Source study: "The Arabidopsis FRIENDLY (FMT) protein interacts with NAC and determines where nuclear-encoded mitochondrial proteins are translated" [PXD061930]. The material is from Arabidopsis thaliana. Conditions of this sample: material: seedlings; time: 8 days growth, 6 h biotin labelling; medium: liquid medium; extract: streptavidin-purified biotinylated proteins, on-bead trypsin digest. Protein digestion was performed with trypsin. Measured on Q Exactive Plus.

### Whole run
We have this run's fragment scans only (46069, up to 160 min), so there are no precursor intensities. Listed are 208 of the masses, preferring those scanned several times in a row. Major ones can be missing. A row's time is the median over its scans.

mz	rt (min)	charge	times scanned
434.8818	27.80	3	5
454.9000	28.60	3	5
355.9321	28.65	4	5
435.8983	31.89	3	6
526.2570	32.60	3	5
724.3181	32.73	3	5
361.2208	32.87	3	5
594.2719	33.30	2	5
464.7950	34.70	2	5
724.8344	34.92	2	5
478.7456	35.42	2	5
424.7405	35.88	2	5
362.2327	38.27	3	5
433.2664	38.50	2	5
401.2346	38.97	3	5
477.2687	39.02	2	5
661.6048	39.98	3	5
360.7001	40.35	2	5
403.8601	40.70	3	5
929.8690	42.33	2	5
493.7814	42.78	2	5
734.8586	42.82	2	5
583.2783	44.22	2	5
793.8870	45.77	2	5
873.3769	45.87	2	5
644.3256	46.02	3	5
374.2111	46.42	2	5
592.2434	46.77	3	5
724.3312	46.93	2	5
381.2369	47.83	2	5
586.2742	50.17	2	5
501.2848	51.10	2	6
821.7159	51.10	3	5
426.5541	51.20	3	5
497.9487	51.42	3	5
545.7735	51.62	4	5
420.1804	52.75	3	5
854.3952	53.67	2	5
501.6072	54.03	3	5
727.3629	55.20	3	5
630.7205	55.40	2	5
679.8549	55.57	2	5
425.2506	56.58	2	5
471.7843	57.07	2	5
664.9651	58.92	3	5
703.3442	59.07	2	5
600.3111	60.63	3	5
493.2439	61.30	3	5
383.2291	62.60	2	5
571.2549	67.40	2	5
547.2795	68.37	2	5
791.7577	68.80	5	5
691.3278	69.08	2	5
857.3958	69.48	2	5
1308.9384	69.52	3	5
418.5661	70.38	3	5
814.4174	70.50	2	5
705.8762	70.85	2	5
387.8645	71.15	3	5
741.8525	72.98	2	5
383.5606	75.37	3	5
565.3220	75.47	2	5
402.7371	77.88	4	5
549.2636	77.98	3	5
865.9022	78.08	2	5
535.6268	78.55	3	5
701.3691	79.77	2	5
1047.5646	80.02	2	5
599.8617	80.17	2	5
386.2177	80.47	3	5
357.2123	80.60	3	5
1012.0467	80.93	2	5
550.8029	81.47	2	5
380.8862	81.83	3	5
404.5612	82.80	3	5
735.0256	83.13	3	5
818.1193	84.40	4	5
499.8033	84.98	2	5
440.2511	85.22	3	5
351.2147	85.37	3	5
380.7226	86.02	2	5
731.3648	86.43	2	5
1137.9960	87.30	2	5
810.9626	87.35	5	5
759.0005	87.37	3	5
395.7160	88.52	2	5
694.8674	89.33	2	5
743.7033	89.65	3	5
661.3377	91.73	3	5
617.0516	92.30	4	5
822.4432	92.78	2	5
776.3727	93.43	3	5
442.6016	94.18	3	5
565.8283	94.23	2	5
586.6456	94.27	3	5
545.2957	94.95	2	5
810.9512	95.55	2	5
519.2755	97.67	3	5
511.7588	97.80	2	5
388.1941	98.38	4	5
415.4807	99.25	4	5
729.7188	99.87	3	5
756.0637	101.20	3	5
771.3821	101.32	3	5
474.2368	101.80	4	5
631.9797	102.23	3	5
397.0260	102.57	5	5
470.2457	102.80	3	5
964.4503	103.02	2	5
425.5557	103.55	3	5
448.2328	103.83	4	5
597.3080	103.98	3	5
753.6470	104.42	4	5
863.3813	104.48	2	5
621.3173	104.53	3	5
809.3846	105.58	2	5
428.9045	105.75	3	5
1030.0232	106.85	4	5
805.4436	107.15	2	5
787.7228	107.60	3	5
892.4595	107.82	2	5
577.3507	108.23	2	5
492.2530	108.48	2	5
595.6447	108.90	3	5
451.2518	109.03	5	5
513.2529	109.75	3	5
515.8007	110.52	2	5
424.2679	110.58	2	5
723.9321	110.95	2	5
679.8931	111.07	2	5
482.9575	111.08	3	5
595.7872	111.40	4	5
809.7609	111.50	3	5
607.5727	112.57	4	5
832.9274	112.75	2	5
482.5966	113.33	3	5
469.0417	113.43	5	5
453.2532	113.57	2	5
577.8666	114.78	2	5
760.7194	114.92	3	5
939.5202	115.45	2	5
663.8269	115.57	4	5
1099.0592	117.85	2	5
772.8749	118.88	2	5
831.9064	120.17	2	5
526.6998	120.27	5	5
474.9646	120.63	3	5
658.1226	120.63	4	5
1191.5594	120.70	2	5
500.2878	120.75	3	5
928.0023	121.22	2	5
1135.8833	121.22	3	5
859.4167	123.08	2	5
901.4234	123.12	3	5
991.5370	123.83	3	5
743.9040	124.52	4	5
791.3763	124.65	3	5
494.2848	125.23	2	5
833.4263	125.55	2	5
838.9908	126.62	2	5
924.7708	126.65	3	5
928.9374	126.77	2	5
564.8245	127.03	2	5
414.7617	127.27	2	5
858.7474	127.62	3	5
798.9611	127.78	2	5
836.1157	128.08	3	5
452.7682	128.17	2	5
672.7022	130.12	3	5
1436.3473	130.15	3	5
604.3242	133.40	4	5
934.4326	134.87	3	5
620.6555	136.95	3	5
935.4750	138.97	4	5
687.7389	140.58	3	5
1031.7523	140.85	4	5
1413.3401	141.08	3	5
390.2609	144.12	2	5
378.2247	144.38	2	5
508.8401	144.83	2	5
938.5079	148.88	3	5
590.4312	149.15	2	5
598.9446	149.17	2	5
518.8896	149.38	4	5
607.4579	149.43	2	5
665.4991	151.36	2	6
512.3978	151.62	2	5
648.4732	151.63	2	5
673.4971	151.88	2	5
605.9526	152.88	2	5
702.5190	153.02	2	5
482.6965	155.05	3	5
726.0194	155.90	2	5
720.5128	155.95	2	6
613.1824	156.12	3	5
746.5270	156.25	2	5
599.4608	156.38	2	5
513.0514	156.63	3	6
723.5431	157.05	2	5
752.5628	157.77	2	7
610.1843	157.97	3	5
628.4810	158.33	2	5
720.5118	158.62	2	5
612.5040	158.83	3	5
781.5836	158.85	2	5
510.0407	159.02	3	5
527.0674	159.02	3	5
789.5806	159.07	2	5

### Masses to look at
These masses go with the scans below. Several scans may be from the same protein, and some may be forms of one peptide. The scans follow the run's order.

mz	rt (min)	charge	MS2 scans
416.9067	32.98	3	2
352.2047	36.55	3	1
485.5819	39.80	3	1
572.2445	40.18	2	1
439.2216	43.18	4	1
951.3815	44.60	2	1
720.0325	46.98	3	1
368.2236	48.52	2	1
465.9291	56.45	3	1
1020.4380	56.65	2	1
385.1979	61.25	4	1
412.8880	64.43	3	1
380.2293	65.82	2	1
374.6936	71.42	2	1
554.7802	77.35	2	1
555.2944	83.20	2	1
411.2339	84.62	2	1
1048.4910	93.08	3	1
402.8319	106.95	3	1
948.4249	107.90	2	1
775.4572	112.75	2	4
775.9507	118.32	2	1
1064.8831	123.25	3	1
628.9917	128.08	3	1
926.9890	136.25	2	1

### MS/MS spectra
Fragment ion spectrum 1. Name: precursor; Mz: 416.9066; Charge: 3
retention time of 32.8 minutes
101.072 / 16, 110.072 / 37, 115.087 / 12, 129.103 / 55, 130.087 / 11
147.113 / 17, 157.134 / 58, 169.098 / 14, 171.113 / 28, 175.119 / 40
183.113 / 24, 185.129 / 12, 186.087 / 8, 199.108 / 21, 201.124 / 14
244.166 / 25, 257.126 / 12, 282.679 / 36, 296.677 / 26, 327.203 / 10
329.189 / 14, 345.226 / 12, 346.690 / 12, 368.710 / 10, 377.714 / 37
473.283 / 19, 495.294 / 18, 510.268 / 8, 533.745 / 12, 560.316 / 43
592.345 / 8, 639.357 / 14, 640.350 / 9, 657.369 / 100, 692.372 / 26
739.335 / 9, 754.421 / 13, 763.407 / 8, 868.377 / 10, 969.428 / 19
Peak labels: 101.072 is Imm-Q, 169.098 is int PA, 171.113 is a2+, 175.119 is y1+, 199.108 is b2+, 296.677 is b6++, 327.203 is b3+, 329.189 is y6++, 345.226 is y3+, 368.710 is y7-H2O++, 377.714 is y7++, 473.283 is y4+, 495.294 is b5+, 560.316 is y5+, 592.345 is b6+, 639.357 is y6-H2O+, 657.369 is y6+, 754.421 is y7+
Peptide matches:
1. PTKPAPPSQAVR (confident)
From: RGG repeats nuclear RNA binding protein C (RGGC, Q9LVT8)

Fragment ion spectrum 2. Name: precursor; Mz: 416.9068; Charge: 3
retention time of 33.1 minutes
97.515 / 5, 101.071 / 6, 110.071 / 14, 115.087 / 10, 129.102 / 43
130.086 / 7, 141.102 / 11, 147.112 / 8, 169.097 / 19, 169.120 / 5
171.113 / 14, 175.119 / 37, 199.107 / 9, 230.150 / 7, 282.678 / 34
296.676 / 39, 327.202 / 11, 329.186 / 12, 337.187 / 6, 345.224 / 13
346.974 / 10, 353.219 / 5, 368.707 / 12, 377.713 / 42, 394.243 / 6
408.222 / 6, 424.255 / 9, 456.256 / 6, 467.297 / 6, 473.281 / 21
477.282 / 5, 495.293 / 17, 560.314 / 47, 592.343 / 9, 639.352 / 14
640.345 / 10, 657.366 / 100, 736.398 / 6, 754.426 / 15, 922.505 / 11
Same precursor as scan 1 and at about the same time. The peaks in common include scan 1's y1+, y3+, y4+, y5+, y6+, y6++, y7+ and y7++.
Peak labels: 101.071 is Imm-Q, 141.102 is int PA-CO, 169.097 is int PA, 171.113 is a2+, 175.119 is y1+, 199.107 is b2+, 230.150 is int TK, 296.676 is b6++, 327.202 is b3+, 329.186 is y6++, 345.224 is y3+, 368.707 is y7-H2O++, 377.713 is y7++, 394.243 is int KPAP, 424.255 is b4+, 456.256 is y4-NH3+, 467.297 is a5+, 473.281 is y4+, 477.282 is b5-H2O+, 495.293 is b5+, 560.314 is y5+, 592.343 is b6+, 639.352 is y6-H2O+, 640.345 is y6-NH3+, 657.366 is y6+, 754.426 is y7+, 922.505 is y9+
Peptide matches:
1. PTKPAPPSQAVR (confident)
From: RGG repeats nuclear RNA binding protein C (RGGC, Q9LVT8)

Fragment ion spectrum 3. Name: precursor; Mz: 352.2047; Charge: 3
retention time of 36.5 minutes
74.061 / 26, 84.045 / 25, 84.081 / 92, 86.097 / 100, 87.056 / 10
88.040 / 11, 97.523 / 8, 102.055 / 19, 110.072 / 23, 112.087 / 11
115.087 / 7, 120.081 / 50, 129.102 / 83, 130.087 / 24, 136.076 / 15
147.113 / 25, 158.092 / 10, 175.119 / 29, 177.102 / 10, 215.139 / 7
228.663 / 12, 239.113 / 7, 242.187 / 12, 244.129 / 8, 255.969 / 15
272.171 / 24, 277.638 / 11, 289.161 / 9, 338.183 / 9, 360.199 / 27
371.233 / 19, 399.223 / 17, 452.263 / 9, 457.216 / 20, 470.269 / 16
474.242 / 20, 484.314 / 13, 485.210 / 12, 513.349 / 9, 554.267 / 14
Peak labels: 84.045 is Imm-E-H2O, 84.081 is Imm-K-NH3, 86.097 is Imm-L/I, 87.056 is Imm-N, 102.055 is Imm-E, 112.087 is Imm-R-NH3, 158.092 is y1-NH3+, 175.119 is y1+, 242.187 is b2+, 277.638 is y5-NH3++, 289.161 is y2+, 360.199 is y3+, 371.233 is b3+, 457.216 is y4-NH3+, 474.242 is y4+, 484.314 is b4+, 554.267 is y5-NH3+
Peptide matches:
1. LKEIPNANR (confident)
From: Peroxisome biogenesis protein 5 (PEX5, Q9FMA3)

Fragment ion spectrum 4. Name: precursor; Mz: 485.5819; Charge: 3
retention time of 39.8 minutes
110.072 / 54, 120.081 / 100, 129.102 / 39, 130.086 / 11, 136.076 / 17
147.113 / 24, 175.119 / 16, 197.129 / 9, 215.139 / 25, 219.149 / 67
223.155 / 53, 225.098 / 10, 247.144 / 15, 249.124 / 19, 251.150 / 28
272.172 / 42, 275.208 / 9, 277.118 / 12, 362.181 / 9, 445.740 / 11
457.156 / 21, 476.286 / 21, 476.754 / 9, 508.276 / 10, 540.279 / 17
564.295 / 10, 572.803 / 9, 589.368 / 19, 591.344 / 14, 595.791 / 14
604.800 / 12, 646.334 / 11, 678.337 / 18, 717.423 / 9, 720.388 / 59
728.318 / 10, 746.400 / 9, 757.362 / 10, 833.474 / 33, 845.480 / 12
Peak labels: 120.081 is Imm-F, 129.102 is y1-H2O+, 130.086 is y1-NH3+, 147.113 is y1+, 219.149 is a2+, 247.144 is b2+, 275.208 is y2+, 476.286 is y4+, 508.276 is y9-CH4SO++, 540.279 is y9++, 572.803 is y10-CH4SO++, 589.368 is y5+, 595.791 is y10-H2O++, 604.800 is y10++, 646.334 is y11-CH4SO++, 678.337 is y11++, 717.423 is y6+, 845.480 is y7+
Peptide matches:
1. VFESM[+15.9949]QQLSNKK (confident)
From: RGG repeats nuclear RNA binding protein C (RGGC, Q9LVT8) (or a close relative)

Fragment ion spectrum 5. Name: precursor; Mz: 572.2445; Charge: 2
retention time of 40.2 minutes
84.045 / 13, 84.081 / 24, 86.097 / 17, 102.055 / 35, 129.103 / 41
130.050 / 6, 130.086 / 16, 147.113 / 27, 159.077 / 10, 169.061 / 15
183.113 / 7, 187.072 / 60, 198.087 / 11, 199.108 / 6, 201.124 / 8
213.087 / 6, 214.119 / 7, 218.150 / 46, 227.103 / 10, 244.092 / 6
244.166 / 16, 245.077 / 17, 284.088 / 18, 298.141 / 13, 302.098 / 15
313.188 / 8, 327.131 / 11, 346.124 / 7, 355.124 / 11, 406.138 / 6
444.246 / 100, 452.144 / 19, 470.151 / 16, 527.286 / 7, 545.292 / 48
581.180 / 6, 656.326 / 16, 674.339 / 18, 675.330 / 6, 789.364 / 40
Peak labels: 84.045 is a1+, 84.081 is Imm-K-NH3, 102.055 is Imm-E, 129.103 is y1-H2O+, 130.086 is y1-NH3+, 147.113 is y1+, 159.077 is int GE-CO, 169.061 is b2+, 187.072 is int GE, 198.087 is a3+, 199.108 is int TP, 201.124 is y2-NH3+, 218.150 is y2+, 227.103 is int PE, 244.092 is int GGE, 245.077 is int ED, 284.088 is int GED-H2O, 298.141 is int PEA, 302.098 is int GED, 327.131 is a4+, 346.124 is int DET, 355.124 is b4+, 444.246 is y4+, 452.144 is b5-H2O+, 470.151 is b5+, 527.286 is y5-H2O+, 545.292 is y5+, 581.180 is b6-H2O+, 656.326 is y6-H2O+, 674.339 is y6+, 789.364 is y7+
Peptide matches:
1. [-17.0265]-QGGEDETPEAK (confident)
From: RGG repeats nuclear RNA binding protein C (RGGC, Q9LVT8)

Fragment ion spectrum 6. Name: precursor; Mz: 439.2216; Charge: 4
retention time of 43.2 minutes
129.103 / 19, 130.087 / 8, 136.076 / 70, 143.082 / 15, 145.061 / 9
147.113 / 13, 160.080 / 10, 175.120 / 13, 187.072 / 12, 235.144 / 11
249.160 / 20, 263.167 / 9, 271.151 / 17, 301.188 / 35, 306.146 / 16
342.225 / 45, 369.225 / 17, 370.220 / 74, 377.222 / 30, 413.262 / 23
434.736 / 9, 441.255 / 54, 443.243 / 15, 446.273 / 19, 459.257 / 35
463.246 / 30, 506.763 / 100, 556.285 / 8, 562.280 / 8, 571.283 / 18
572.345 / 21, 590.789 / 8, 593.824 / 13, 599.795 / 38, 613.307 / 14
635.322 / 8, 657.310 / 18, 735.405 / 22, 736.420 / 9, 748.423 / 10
Peak labels: 145.061 is int SG, 175.120 is y1+, 187.072 is int AN[+0.9840], 263.167 is y4++, 271.151 is b3+, 342.225 is a4+, 369.225 is y3+, 370.220 is b4+, 377.222 is y6++, 413.262 is a5+, 434.736 is y7++, 441.255 is b5+, 463.246 is y8++, 506.763 is y9++, 556.285 is b6+, 562.280 is y10-H2O++, 571.283 is y10++, 590.789 is y11-H2O++, 599.795 is y11++, 613.307 is b7+, 657.310 is y12++
Peptide matches:
1. RGGVAN[+0.9840]GESGDVERPPR (confident)
From: RGG repeats nuclear RNA binding protein C (RGGC, Q9LVT8)

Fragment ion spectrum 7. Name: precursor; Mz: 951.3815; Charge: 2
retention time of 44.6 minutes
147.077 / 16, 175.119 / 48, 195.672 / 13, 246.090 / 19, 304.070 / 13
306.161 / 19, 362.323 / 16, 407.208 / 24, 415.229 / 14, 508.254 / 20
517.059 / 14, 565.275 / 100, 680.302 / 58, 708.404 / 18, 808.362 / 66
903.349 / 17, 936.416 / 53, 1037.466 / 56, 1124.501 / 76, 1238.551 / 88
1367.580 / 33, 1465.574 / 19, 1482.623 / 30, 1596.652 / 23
Peak labels: 147.077 is a2+, 175.119 is y1+, 246.090 is int MN, 306.161 is y2+, 407.208 is y3+, 508.254 is y4+, 565.275 is y5+, 680.302 is y6+, 808.362 is y7+, 936.416 is y8+, 1037.466 is y9+, 1124.501 is y10+, 1238.551 is y11+, 1367.580 is y12+, 1465.574 is y13-NH3+, 1482.623 is y13+, 1596.652 is y14+
Peptide matches:
1. SSMNDENSTQQDGTTMR (confident)
From: Conserved oligomeric Golgi complex subunit 2 (AT9943_LOCUS16582, A0A7G2F0N3)

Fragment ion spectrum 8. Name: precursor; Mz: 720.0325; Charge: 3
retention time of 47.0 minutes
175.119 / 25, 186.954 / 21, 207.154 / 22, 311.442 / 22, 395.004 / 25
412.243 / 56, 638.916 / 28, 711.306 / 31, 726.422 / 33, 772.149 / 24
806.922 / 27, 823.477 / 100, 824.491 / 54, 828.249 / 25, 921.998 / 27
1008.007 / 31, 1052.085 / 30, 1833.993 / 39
Peak labels: 175.119 is y1+, 412.243 is y7++, 726.422 is y6+, 806.922 is y14++, 823.477 is y7+, 1008.007 is y18++
Peptide matches:
1. AASSLDESDDKSKPPVVQQR isolated at M+1 (fairly confident)
From: Protein kinase superfamily protein (At1g79640, F4IF81)

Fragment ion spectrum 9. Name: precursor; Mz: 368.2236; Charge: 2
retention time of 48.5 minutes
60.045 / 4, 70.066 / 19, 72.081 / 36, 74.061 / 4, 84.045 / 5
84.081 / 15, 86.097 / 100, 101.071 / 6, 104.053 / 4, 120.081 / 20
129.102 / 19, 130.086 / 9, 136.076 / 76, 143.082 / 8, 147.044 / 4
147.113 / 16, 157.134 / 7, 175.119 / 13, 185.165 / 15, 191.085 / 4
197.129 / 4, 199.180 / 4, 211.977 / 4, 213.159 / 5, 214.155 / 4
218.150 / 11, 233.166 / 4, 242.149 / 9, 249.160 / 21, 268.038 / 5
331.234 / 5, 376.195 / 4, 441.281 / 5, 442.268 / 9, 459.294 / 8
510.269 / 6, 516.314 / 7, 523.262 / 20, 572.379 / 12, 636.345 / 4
Peak labels: -
Peptide matches: no confident match

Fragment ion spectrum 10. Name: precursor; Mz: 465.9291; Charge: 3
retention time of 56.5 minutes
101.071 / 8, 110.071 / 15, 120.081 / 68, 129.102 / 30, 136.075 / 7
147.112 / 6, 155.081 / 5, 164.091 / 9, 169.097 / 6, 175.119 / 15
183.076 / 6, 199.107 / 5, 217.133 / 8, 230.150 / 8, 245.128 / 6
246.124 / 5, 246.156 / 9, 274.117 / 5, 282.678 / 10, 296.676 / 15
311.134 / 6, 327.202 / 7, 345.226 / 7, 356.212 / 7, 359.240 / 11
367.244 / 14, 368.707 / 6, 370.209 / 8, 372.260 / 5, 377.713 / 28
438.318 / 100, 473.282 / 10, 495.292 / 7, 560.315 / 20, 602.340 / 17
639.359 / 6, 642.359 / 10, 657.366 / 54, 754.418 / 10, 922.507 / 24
Relative to scan 2, this peptide measures about 147.07 Da heavier. The peaks in common include scan 2's y1+, y3+, y4+, y5+, y6+, y7+, y7++ and y9+. Moved by the same mass, divided by the ion's charge: scan 2's b5+ to 642.359 (b6+ here), b6++ to 370.209 (b7++ here).
Peak labels: 101.071 is Imm-Q, 120.081 is Imm-F, 169.097 is int PA, 175.119 is y1+, 199.107 is int PT, 217.133 is a2+, 230.150 is int TK, 245.128 is b2+, 327.202 is int PTK, 345.226 is y3+, 368.707 is y7-H2O++, 370.209 is b7++, 377.713 is y7++, 473.282 is y4+, 495.292 is int PTKPA, 560.315 is y5+, 639.359 is y6-H2O+, 642.359 is b6+, 657.366 is y6+, 754.418 is y7+, 922.507 is y9+
Peptide matches:
1. FPTKPAPPSQAVR (confident)
From: RGG repeats nuclear RNA binding protein C (RGGC, Q9LVT8)

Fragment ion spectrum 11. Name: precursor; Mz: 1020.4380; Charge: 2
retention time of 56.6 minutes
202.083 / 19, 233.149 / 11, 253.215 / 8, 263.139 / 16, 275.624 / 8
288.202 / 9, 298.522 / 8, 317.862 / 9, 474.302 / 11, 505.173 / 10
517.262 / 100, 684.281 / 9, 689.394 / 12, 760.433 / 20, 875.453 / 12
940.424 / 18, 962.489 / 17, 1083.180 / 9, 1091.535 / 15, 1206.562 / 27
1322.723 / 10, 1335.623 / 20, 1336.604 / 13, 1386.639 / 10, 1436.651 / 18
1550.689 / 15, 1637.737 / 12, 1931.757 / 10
Peak labels: 202.083 is b2+, 288.202 is y2+, 474.302 is y4+, 689.394 is y6+, 760.433 is y7+, 875.453 is y8+, 962.489 is y9+, 1091.535 is y10+, 1206.562 is y11+, 1436.651 is y13+, 1550.689 is y14+, 1637.737 is y15+
Peptide matches:
1. NSSNSNTEDESDANTSVLR (confident)
From: TORTIFOLIA1-like protein 1 (TOR1L1, F4I6M4)

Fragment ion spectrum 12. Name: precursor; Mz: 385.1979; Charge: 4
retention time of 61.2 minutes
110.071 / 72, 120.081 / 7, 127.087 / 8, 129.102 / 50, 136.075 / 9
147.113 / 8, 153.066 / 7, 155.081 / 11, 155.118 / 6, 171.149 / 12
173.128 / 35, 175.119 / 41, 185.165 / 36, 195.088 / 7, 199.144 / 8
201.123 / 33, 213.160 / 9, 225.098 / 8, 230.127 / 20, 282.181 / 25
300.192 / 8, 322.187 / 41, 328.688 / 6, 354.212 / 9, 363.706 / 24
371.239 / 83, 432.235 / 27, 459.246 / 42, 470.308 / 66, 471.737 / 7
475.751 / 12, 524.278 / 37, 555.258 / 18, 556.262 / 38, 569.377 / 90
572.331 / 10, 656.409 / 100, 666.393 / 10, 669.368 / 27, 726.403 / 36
Peak labels: 110.071 is Imm-H, 120.081 is Imm-F, 175.119 is y1+, 230.127 is y3++, 322.187 is y2+, 363.706 is y6++, 432.235 is y7++, 459.246 is y3+, 475.751 is y8++, 524.278 is y9++, 572.331 is y4+, 726.403 is y6+
Peptide matches:
1. M[+15.9949]NTKPSHGPIHFR (confident)
From: Large ribosomal subunit protein uL13y (RPL13AB, Q9LRX8) (or a close relative)
Probable second peptide in the scan: LSVVPVR, 2+, precursor 385.25. Ions: 201.123 is b2+, 300.192 is b3+, 371.239 is y3+, 470.308 is y4+, 569.377 is y5+, 656.409 is y6+

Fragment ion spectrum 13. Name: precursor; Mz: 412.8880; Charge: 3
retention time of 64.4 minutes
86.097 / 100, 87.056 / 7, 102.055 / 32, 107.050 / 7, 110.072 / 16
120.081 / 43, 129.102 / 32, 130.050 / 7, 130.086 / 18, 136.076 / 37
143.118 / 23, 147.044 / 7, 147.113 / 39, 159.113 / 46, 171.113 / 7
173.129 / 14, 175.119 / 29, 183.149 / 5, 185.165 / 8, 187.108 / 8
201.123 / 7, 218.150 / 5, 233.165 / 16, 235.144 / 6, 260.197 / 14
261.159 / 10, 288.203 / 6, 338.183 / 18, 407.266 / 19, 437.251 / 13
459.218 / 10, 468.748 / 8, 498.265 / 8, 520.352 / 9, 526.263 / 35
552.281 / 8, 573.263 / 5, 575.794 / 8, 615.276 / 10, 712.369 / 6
Peak labels: 86.097 is Imm-L/I, 87.056 is Imm-N, 102.055 is Imm-E, 120.081 is Imm-F, 129.102 is y1-H2O+, 130.086 is y1-NH3+, 147.113 is y1+, 260.197 is y2+, 407.266 is y3+, 459.218 is b4+, 520.352 is y4+
Peptide matches:
1. KNTDEEIFIK (confident)
From: RGG repeats nuclear RNA binding protein C (RGGC, Q9LVT8)

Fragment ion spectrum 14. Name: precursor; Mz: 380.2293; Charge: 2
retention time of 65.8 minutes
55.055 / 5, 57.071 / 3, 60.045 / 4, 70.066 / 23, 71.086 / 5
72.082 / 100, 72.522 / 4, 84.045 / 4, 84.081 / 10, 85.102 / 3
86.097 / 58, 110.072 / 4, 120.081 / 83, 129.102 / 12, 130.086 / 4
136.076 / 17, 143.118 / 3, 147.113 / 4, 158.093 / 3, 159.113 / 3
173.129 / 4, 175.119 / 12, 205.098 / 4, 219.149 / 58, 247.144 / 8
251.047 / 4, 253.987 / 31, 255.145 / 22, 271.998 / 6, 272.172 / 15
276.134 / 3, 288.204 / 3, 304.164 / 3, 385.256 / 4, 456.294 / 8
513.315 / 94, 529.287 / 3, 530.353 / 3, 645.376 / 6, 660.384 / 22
Peak labels: 70.066 is Imm-P, 72.082 is Imm-V, 86.097 is Imm-L/I, 120.081 is Imm-F, 158.093 is y1-NH3+, 175.119 is y1+, 205.098 is int FG, 219.149 is a2+, 247.144 is b2+, 255.145 is y2-NH3+, 272.172 is y2+, 276.134 is int FGA, 304.164 is b3+, 385.256 is y3+, 456.294 is y4+, 513.315 is y5+, 660.384 is y6+
Peptide matches:
1. VFGAIPR (confident)
From: Large ribosomal subunit protein uL14c (rpl14, P56792)

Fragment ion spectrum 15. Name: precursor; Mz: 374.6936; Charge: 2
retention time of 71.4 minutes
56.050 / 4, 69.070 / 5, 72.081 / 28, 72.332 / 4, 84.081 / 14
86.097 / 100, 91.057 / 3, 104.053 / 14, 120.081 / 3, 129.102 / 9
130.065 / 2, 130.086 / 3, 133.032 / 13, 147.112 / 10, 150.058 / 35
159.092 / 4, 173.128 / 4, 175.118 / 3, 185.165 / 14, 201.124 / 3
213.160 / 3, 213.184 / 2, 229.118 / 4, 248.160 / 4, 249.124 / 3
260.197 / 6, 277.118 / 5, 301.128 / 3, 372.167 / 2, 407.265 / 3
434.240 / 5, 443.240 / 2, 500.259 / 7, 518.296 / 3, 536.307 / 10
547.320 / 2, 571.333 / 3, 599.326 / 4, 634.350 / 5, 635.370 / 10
Peak labels: 72.081 is Imm-V, 84.081 is Imm-K-NH3, 104.053 is Imm-M, 150.058 is y1+, 159.092 is Imm-W, 249.124 is y2+, 301.128 is int GWG, 372.167 is int AGWG, 443.240 is b4+, 500.259 is b5+, 571.333 is a6+, 599.326 is b6+
Peptide matches:
1. KAGWGVM (fairly confident)
From: Bifunctional enolase 2/transcriptional activator (ENO2, P25696)

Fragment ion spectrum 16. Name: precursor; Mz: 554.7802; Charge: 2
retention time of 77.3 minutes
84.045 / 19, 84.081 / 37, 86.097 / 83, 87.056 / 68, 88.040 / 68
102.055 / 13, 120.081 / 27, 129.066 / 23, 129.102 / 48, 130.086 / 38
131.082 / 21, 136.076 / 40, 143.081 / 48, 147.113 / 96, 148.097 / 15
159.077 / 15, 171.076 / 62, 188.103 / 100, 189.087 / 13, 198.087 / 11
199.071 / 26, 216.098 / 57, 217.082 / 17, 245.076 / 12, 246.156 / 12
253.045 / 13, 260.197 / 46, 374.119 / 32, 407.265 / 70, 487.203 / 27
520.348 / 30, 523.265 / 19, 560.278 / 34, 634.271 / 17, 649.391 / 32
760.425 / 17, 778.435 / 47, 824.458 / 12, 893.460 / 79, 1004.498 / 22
Against scan 13, this peptide measures about 128.10 Da lighter. The peaks in common include scan 13's y1+, y2+, y3+ and y4+.
Peak labels: 84.045 is Imm-E-H2O, 84.081 is Imm-K-NH3, 86.097 is Imm-L/I, 87.056 is a1+, 88.040 is Imm-D, 102.055 is Imm-E, 120.081 is Imm-F, 129.102 is y1-H2O+, 130.086 is y1-NH3+, 147.113 is y1+, 188.103 is a2+, 189.087 is int TD-CO, 198.087 is b2-H2O+, 199.071 is b2-NH3+, 216.098 is b2+, 217.082 is int TD, 245.076 is int DE, 260.197 is y2+, 374.119 is int DEE, 407.265 is y3+, 487.203 is int DEEI, 520.348 is y4+, 649.391 is y5+, 760.425 is y6-H2O+, 778.435 is y6+, 893.460 is y7+
Peptide matches:
1. NTDEEIFIK (confident)
From: RGG repeats nuclear RNA binding protein C (RGGC, Q9LVT8)

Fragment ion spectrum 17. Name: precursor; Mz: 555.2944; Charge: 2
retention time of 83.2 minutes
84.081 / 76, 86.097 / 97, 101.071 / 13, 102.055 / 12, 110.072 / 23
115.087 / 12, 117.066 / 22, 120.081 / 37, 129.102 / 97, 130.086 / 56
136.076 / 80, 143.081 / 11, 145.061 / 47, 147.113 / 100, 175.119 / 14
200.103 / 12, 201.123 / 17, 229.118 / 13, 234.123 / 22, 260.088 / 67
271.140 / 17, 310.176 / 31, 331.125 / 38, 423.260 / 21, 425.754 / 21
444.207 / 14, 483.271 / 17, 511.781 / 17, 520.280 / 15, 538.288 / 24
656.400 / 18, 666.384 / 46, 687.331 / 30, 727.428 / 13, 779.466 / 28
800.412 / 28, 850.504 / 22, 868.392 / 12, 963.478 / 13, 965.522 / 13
Peak labels: 84.081 is Imm-K-NH3, 86.097 is Imm-L/I, 117.066 is a2+, 129.102 is y1-H2O+, 130.086 is y1-NH3+, 136.076 is Imm-Y, 145.061 is b2+, 147.113 is y1+, 201.123 is int DL-CO, 229.118 is int DL, 260.088 is b3+, 310.176 is y2+, 331.125 is b4+, 423.260 is y3+, 425.754 is y7++, 444.207 is b5+, 483.271 is y8++, 511.781 is y9++, 520.280 is y4-H2O+, 538.288 is y4+, 666.384 is y5+, 687.331 is b7+, 779.466 is y6+, 800.412 is b8+, 850.504 is y7+, 963.478 is b9+, 965.522 is y8+
Peptide matches:
1. SGDALKDLYK (confident)
From: Bifunctional enolase 2/transcriptional activator (ENO2, P25696)

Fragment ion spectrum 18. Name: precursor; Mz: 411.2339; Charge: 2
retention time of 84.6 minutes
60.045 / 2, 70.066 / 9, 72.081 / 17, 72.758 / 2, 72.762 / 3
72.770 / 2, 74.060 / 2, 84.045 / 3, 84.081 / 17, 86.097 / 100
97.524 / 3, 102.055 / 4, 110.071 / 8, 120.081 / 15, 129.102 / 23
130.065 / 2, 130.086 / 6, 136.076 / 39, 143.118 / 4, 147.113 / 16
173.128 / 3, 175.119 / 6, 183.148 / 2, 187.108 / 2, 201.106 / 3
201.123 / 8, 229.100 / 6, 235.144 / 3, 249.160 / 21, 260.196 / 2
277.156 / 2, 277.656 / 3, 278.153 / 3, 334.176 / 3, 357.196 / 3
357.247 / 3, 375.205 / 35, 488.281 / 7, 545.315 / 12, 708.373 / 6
Peak labels: 70.066 is Imm-P, 84.081 is Imm-K-NH3, 86.097 is Imm-L/I, 129.102 is y1-H2O+, 130.086 is y1-NH3+, 136.076 is Imm-Y, 147.113 is y1+, 201.106 is int PM-CO, 229.100 is int PM, 249.160 is a2+, 277.156 is b2+, 278.153 is y2+, 334.176 is b3+, 357.196 is y3-H2O+, 375.205 is y3+, 545.315 is y5+, 708.373 is y6+
Peptide matches:
1. LYGLPMK (confident)
From: Conserved oligomeric Golgi complex subunit 2 (AT9943_LOCUS16582, A0A7G2F0N3)

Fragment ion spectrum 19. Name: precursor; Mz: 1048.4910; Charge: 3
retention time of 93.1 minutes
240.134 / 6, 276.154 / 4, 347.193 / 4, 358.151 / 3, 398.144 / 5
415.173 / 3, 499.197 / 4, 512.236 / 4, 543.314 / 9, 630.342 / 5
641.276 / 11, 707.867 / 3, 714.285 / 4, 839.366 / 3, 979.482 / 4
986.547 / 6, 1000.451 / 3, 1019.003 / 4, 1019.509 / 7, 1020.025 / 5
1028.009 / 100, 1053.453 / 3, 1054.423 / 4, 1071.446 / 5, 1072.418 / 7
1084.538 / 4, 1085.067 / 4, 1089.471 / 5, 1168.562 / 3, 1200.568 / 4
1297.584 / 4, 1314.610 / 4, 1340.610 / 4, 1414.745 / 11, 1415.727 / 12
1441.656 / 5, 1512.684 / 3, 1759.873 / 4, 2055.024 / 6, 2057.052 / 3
Peak labels: 276.154 is y2+, 347.193 is y3+, 358.151 is b3+, 398.144 is b4-NH3+, 415.173 is b4+, 499.197 is b5-NH3+, 512.236 is int PPTSE, 543.314 is y5+, 630.342 is y6+, 641.276 is int PPTSEE, 707.867 is y13++, 979.482 is y18++, 986.547 is y9+, 1019.003 is y19-H2O++, 1019.509 is y19-NH3++, 1028.009 is y19++, 1071.446 is b10-H2O+, 1072.418 is b10-NH3+, 1084.538 is y20++, 1314.610 is y24++, 1340.610 is b25-H2O++, 1414.745 is y13+, 1759.873 is y16+, 2055.024 is y19+
Peptide matches:
1. GNWGTTEDDIPPTSEEPTTEVEKSPVAEK (fairly confident)
From: RGG repeats nuclear RNA binding protein C (RGGC, Q9LVT8)

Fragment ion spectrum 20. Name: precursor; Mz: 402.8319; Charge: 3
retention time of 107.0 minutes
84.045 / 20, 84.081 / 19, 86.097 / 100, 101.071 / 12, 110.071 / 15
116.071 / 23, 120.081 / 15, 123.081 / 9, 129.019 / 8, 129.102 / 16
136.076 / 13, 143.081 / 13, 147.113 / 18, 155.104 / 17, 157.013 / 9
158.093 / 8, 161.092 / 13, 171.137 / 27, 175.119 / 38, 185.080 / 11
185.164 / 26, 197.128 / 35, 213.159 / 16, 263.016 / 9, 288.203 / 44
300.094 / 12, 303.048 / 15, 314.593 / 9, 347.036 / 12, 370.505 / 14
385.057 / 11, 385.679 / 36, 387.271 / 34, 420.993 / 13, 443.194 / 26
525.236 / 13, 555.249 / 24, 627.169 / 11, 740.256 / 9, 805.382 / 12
Peak labels: -
Peptide matches: unidentified

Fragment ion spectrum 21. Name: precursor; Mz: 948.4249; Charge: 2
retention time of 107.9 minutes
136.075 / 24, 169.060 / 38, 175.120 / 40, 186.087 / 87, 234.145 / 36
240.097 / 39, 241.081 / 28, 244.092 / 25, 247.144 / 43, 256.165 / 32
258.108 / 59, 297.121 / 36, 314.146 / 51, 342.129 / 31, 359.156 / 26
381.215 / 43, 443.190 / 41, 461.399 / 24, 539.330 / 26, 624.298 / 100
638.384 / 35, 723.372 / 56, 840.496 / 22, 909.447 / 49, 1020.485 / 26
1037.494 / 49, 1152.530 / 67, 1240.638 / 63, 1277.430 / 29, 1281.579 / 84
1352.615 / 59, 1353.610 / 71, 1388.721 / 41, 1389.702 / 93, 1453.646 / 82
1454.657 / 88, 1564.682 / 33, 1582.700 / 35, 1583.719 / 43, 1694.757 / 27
Peak labels: 169.060 is b2-NH3+, 186.087 is b2+, 234.145 is y2+, 240.097 is int QE-H2O, 244.092 is int DQ, 258.108 is int QE, 297.121 is b3-NH3+, 314.146 is b3+, 359.156 is int QET, 381.215 is y3+, 443.190 is b4+, 624.298 is y5+, 723.372 is y6+, 909.447 is y7+, 1020.485 is y8-NH3+, 1037.494 is y8+, 1152.530 is y9+, 1281.579 is y10+, 1352.615 is y11+, 1353.610 is y11+ isotope, 1453.646 is y12+, 1454.657 is y12+ isotope, 1564.682 is y13-H2O+, 1582.700 is y13+
Peptide matches:
1. GQQETAEDQWVNEFSK (confident)
From: Peroxisome biogenesis protein 5 (PEX5, Q9FMA3)

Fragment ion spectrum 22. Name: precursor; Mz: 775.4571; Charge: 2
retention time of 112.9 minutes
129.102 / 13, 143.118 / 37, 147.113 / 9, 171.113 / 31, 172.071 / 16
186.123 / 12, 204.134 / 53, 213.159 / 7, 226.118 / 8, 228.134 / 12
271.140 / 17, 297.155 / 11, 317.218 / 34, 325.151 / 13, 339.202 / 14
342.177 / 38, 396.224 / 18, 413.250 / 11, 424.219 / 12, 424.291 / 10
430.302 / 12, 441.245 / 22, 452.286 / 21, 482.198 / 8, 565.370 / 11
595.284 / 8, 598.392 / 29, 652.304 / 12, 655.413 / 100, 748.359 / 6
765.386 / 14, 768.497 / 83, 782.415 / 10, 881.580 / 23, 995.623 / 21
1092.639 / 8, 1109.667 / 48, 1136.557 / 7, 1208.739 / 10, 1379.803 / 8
Peak labels: 129.102 is y1-H2O+, 143.118 is a2+, 147.113 is y1+, 171.113 is b2+, 172.071 is int GN, 186.123 is y2-H2O+, 204.134 is y2+, 226.118 is int GPA, 228.134 is b3+, 271.140 is int VGN, 317.218 is y3+, 325.151 is b4-NH3+, 339.202 is int IGPA, 342.177 is b4+, 413.250 is a5+, 424.219 is b5-NH3+, 430.302 is y4+, 441.245 is b5+, 452.286 is int PALIG, 598.392 is y6+, 652.304 is b7-NH3+, 655.413 is y7+, 765.386 is b8-NH3+, 768.497 is y8+, 782.415 is b8+, 881.580 is y9+, 995.623 is y10+, 1092.639 is y11-NH3+, 1109.667 is y11+, 1208.739 is y12+, 1379.803 is y14+
Peptide matches:
1. AVGNVNNIIGPALIGK (confident)
From: Bifunctional enolase 2/transcriptional activator (ENO2, P25696)

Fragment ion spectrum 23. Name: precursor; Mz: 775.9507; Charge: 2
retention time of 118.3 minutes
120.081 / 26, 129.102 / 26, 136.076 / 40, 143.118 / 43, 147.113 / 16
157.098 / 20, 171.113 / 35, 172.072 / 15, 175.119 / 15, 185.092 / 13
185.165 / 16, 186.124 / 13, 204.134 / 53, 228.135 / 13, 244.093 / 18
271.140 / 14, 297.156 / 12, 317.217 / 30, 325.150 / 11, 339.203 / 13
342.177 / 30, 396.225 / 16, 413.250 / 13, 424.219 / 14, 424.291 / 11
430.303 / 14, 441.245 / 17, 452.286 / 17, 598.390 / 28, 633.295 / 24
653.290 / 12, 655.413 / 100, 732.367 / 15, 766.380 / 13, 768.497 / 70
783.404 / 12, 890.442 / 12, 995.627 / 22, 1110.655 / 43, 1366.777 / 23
Against scan 22, this peptide measures about 0.99 Da heavier. Shared peaks include that scan's y1+, y2+, y3+, y4+, y6+, y7+, y8+ and y10+. Moved by the same mass: scan 22's b8+ to 783.404, y11+ to 1110.655.
Peak labels: 129.102 is y1-H2O+, 143.118 is a2+, 147.113 is y1+, 157.098 is int VG, 171.113 is b2+, 172.072 is int GN, 186.124 is y2-H2O+, 204.134 is y2+, 228.135 is b3+, 271.140 is int VGN, 317.217 is y3+, 325.150 is b4-NH3+, 339.203 is int IGPA, 342.177 is b4+, 413.250 is a5+, 424.219 is b5-NH3+, 430.303 is y4+, 441.245 is b5+, 452.286 is int PALIG, 598.390 is y6+, 653.290 is b7-NH3+, 655.413 is y7+, 766.380 is b8-NH3+, 768.497 is y8+, 783.404 is b8+, 995.627 is y10+, 1110.655 is y11+
Peptide matches:
1. AVGNVN[+0.9840]NIIGPALIGK (confident)
From: Bifunctional enolase 2/transcriptional activator (ENO2, P25696)

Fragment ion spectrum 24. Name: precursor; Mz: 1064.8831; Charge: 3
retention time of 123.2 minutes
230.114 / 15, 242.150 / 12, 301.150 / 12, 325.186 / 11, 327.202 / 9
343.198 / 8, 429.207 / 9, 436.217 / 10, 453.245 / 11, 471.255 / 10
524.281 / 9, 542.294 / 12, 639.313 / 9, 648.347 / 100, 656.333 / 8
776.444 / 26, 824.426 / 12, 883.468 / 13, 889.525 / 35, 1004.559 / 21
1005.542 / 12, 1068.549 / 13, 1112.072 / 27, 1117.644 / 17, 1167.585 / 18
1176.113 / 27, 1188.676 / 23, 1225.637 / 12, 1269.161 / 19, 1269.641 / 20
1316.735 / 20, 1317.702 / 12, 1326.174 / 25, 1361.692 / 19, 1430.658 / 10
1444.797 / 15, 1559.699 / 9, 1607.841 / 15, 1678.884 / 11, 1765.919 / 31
Peak labels: 230.114 is int TQ, 242.150 is b3+, 301.150 is int ATQ, 325.186 is b4-H2O+, 343.198 is b4+, 429.207 is int NSVQ, 453.245 is b5-H2O+, 471.255 is b5+, 524.281 is b6-H2O+, 542.294 is b6+, 639.313 is b7-NH3+, 648.347 is y5+, 656.333 is b7+, 776.444 is y6+, 824.426 is b9-H2O+, 883.468 is y15++, 889.525 is y7+, 1004.559 is y8+, 1068.549 is y19++, 1112.072 is y20++, 1117.644 is y9+, 1167.585 is y21-NH3++, 1176.113 is y21++, 1188.676 is y10+, 1225.637 is y22++, 1269.161 is y23++, 1316.735 is y11+, 1326.174 is y24++, 1361.692 is y25++, 1444.797 is y12+, 1607.841 is y13+, 1678.884 is y14+, 1765.919 is y15+
Peptide matches:
1. LGATQANSVQSADAISAYQQALDLKPNYVR (confident)
From: Peroxisome biogenesis protein 5 (PEX5, Q9FMA3)

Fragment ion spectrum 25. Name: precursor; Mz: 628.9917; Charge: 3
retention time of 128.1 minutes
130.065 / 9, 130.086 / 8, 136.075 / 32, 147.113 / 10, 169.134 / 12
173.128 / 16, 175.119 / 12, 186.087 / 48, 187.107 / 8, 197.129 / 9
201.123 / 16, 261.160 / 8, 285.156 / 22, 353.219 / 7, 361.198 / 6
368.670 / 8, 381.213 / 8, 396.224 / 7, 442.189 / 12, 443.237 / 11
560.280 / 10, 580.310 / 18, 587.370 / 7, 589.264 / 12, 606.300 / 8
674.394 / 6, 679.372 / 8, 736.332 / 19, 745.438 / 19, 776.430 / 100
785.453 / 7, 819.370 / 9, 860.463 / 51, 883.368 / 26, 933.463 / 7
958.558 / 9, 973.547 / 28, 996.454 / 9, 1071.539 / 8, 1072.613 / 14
Peak labels: 130.086 is y1-NH3+, 147.113 is y1+, 381.213 is y3+, 396.224 is b4-CH4SO+, 580.310 is y6+, 589.264 is b5+, 679.372 is y7+, 736.332 is b6+, 776.430 is y8+, 819.370 is b7-CH4SO+, 883.368 is b7+, 996.454 is b8+
Peptide matches:
1. LAM[+15.9949]QEFM[+15.9949]ILPVGAASFK (confident)
From: Bifunctional enolase 2/transcriptional activator (ENO2, P25696)
Probable second peptide in the scan: ANVLDASILWR, 2+, precursor 629.35. Ions: 175.119 is y1+, 186.087 is b2+, 285.156 is b3+, 361.198 is y2+, 587.370 is y4+, 674.394 is y5+, 745.438 is y6+, 860.463 is y7+, 973.547 is y8+, 1072.613 is y9+

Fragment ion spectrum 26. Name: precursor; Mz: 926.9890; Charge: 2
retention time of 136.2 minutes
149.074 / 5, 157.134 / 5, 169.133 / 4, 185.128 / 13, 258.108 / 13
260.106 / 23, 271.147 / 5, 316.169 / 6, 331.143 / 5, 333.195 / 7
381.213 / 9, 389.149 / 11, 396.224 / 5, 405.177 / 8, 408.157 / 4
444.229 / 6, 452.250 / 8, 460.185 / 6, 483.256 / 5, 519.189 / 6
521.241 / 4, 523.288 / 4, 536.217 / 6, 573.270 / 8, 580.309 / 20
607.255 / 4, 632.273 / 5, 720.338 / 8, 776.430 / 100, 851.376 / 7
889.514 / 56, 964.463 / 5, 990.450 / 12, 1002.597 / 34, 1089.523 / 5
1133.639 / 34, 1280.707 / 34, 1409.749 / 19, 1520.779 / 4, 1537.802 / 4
Compared with scan 25, this peptide measures about 31.99 Da lighter. The peaks in common include that scan's y3+, y6+ and y8+. Shifted by that mass: scan 25's b7+ to 851.376, b8+ to 964.463.
Peak labels: 157.134 is a2+, 185.128 is b2+, 258.108 is int QE, 260.106 is int MQ, 316.169 is b3+, 331.143 is int AMQ, 381.213 is y3+, 389.149 is int MQE, 396.224 is int PVGAA, 405.177 is int QEF, 408.157 is int EFM, 444.229 is b4+, 452.250 is y4+, 460.185 is int AMQE, 483.256 is int PVGAAS, 521.241 is int EFMI, 523.288 is y5+, 536.217 is int MQEF, 573.270 is b5+, 580.309 is y6+, 720.338 is b6+, 776.430 is y8+, 851.376 is b7+, 889.514 is y9+, 964.463 is b8+, 1002.597 is y10+, 1133.639 is y11+, 1280.707 is y12+, 1409.749 is y13+, 1520.779 is y14-NH3+, 1537.802 is y14+
Peptide matches:
1. LAMQEFMILPVGAASFK (confident)
From: Bifunctional enolase 2/transcriptional activator (ENO2, P25696)

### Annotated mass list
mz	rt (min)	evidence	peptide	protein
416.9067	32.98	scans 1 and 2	PTKPAPPSQAVR	RGGC
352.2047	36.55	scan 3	LKEIPNANR	PEX5
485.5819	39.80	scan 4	VFESM[+15.9949]QQLSNKK	RGGC (or a close relative)
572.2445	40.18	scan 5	[-17.0265]-QGGEDETPEAK	RGGC
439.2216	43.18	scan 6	RGGVAN[+0.9840]GESGDVERPPR	RGGC
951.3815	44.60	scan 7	SSMNDENSTQQDGTTMR	Conserved oligomeric Golgi complex subunit 2 (A0A7G2F0N3)
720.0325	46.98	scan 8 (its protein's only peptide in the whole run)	AASSLDESDDKSKPPVVQQR isolated at M+1	Protein kinase superfamily protein (F4IF81) (rests on one peptide)
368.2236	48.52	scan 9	unknown	-
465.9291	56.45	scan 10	FPTKPAPPSQAVR	RGGC
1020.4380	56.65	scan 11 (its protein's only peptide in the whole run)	NSSNSNTEDESDANTSVLR	TOR1L1 (rests on one peptide)
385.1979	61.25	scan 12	M[+15.9949]NTKPSHGPIHFR	RPL13AB (or a close relative)
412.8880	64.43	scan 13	KNTDEEIFIK	RGGC
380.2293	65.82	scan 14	VFGAIPR	rpl14
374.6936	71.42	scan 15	KAGWGVM	ENO2
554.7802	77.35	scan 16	NTDEEIFIK	RGGC
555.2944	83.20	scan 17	SGDALKDLYK	ENO2
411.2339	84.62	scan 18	LYGLPMK	Conserved oligomeric Golgi complex subunit 2 (A0A7G2F0N3)
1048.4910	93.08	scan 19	GNWGTTEDDIPPTSEEPTTEVEKSPVAEK	RGGC
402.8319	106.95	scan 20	unknown	-
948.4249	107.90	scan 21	GQQETAEDQWVNEFSK	PEX5
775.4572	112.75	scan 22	AVGNVNNIIGPALIGK	ENO2
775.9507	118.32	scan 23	AVGNVN[+0.9840]NIIGPALIGK	ENO2
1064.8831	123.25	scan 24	LGATQANSVQSADAISAYQQALDLKPNYVR	PEX5
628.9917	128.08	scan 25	LAM[+15.9949]QEFM[+15.9949]ILPVGAASFK	ENO2
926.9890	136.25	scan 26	LAMQEFMILPVGAASFK	ENO2

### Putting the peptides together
- Scans 1, 2, 4, 5, 6, 10, 13, 16 and 19: 8 peptides of RGG repeats nuclear RNA binding protein C (RGGC, Q9LVT8). These scans cover residues 43-55, 133-149, 171-210 and 261-281 of its 357 residues. 1 of the peptides could also come from a close relative.
- Scans 3, 21 and 24: 3 peptides of Peroxisome biogenesis protein 5 (PEX5, Q9FMA3). These scans cover residues 43-51, 387-402 and 630-659 of its 728 residues.
- Scans 7 and 18: 2 peptides of Conserved oligomeric Golgi complex subunit 2 (AT9943_LOCUS16582, A0A7G2F0N3). These scans cover residues 184-200 and 1209-1215 of its 1224 residues.
- Scans 15, 17, 22, 23, 25 and 26: 4 peptides of Bifunctional enolase 2/transcriptional activator (ENO2, P25696). These scans cover residues 66-81, 168-184, 279-288 and 371-377 of its 444 residues.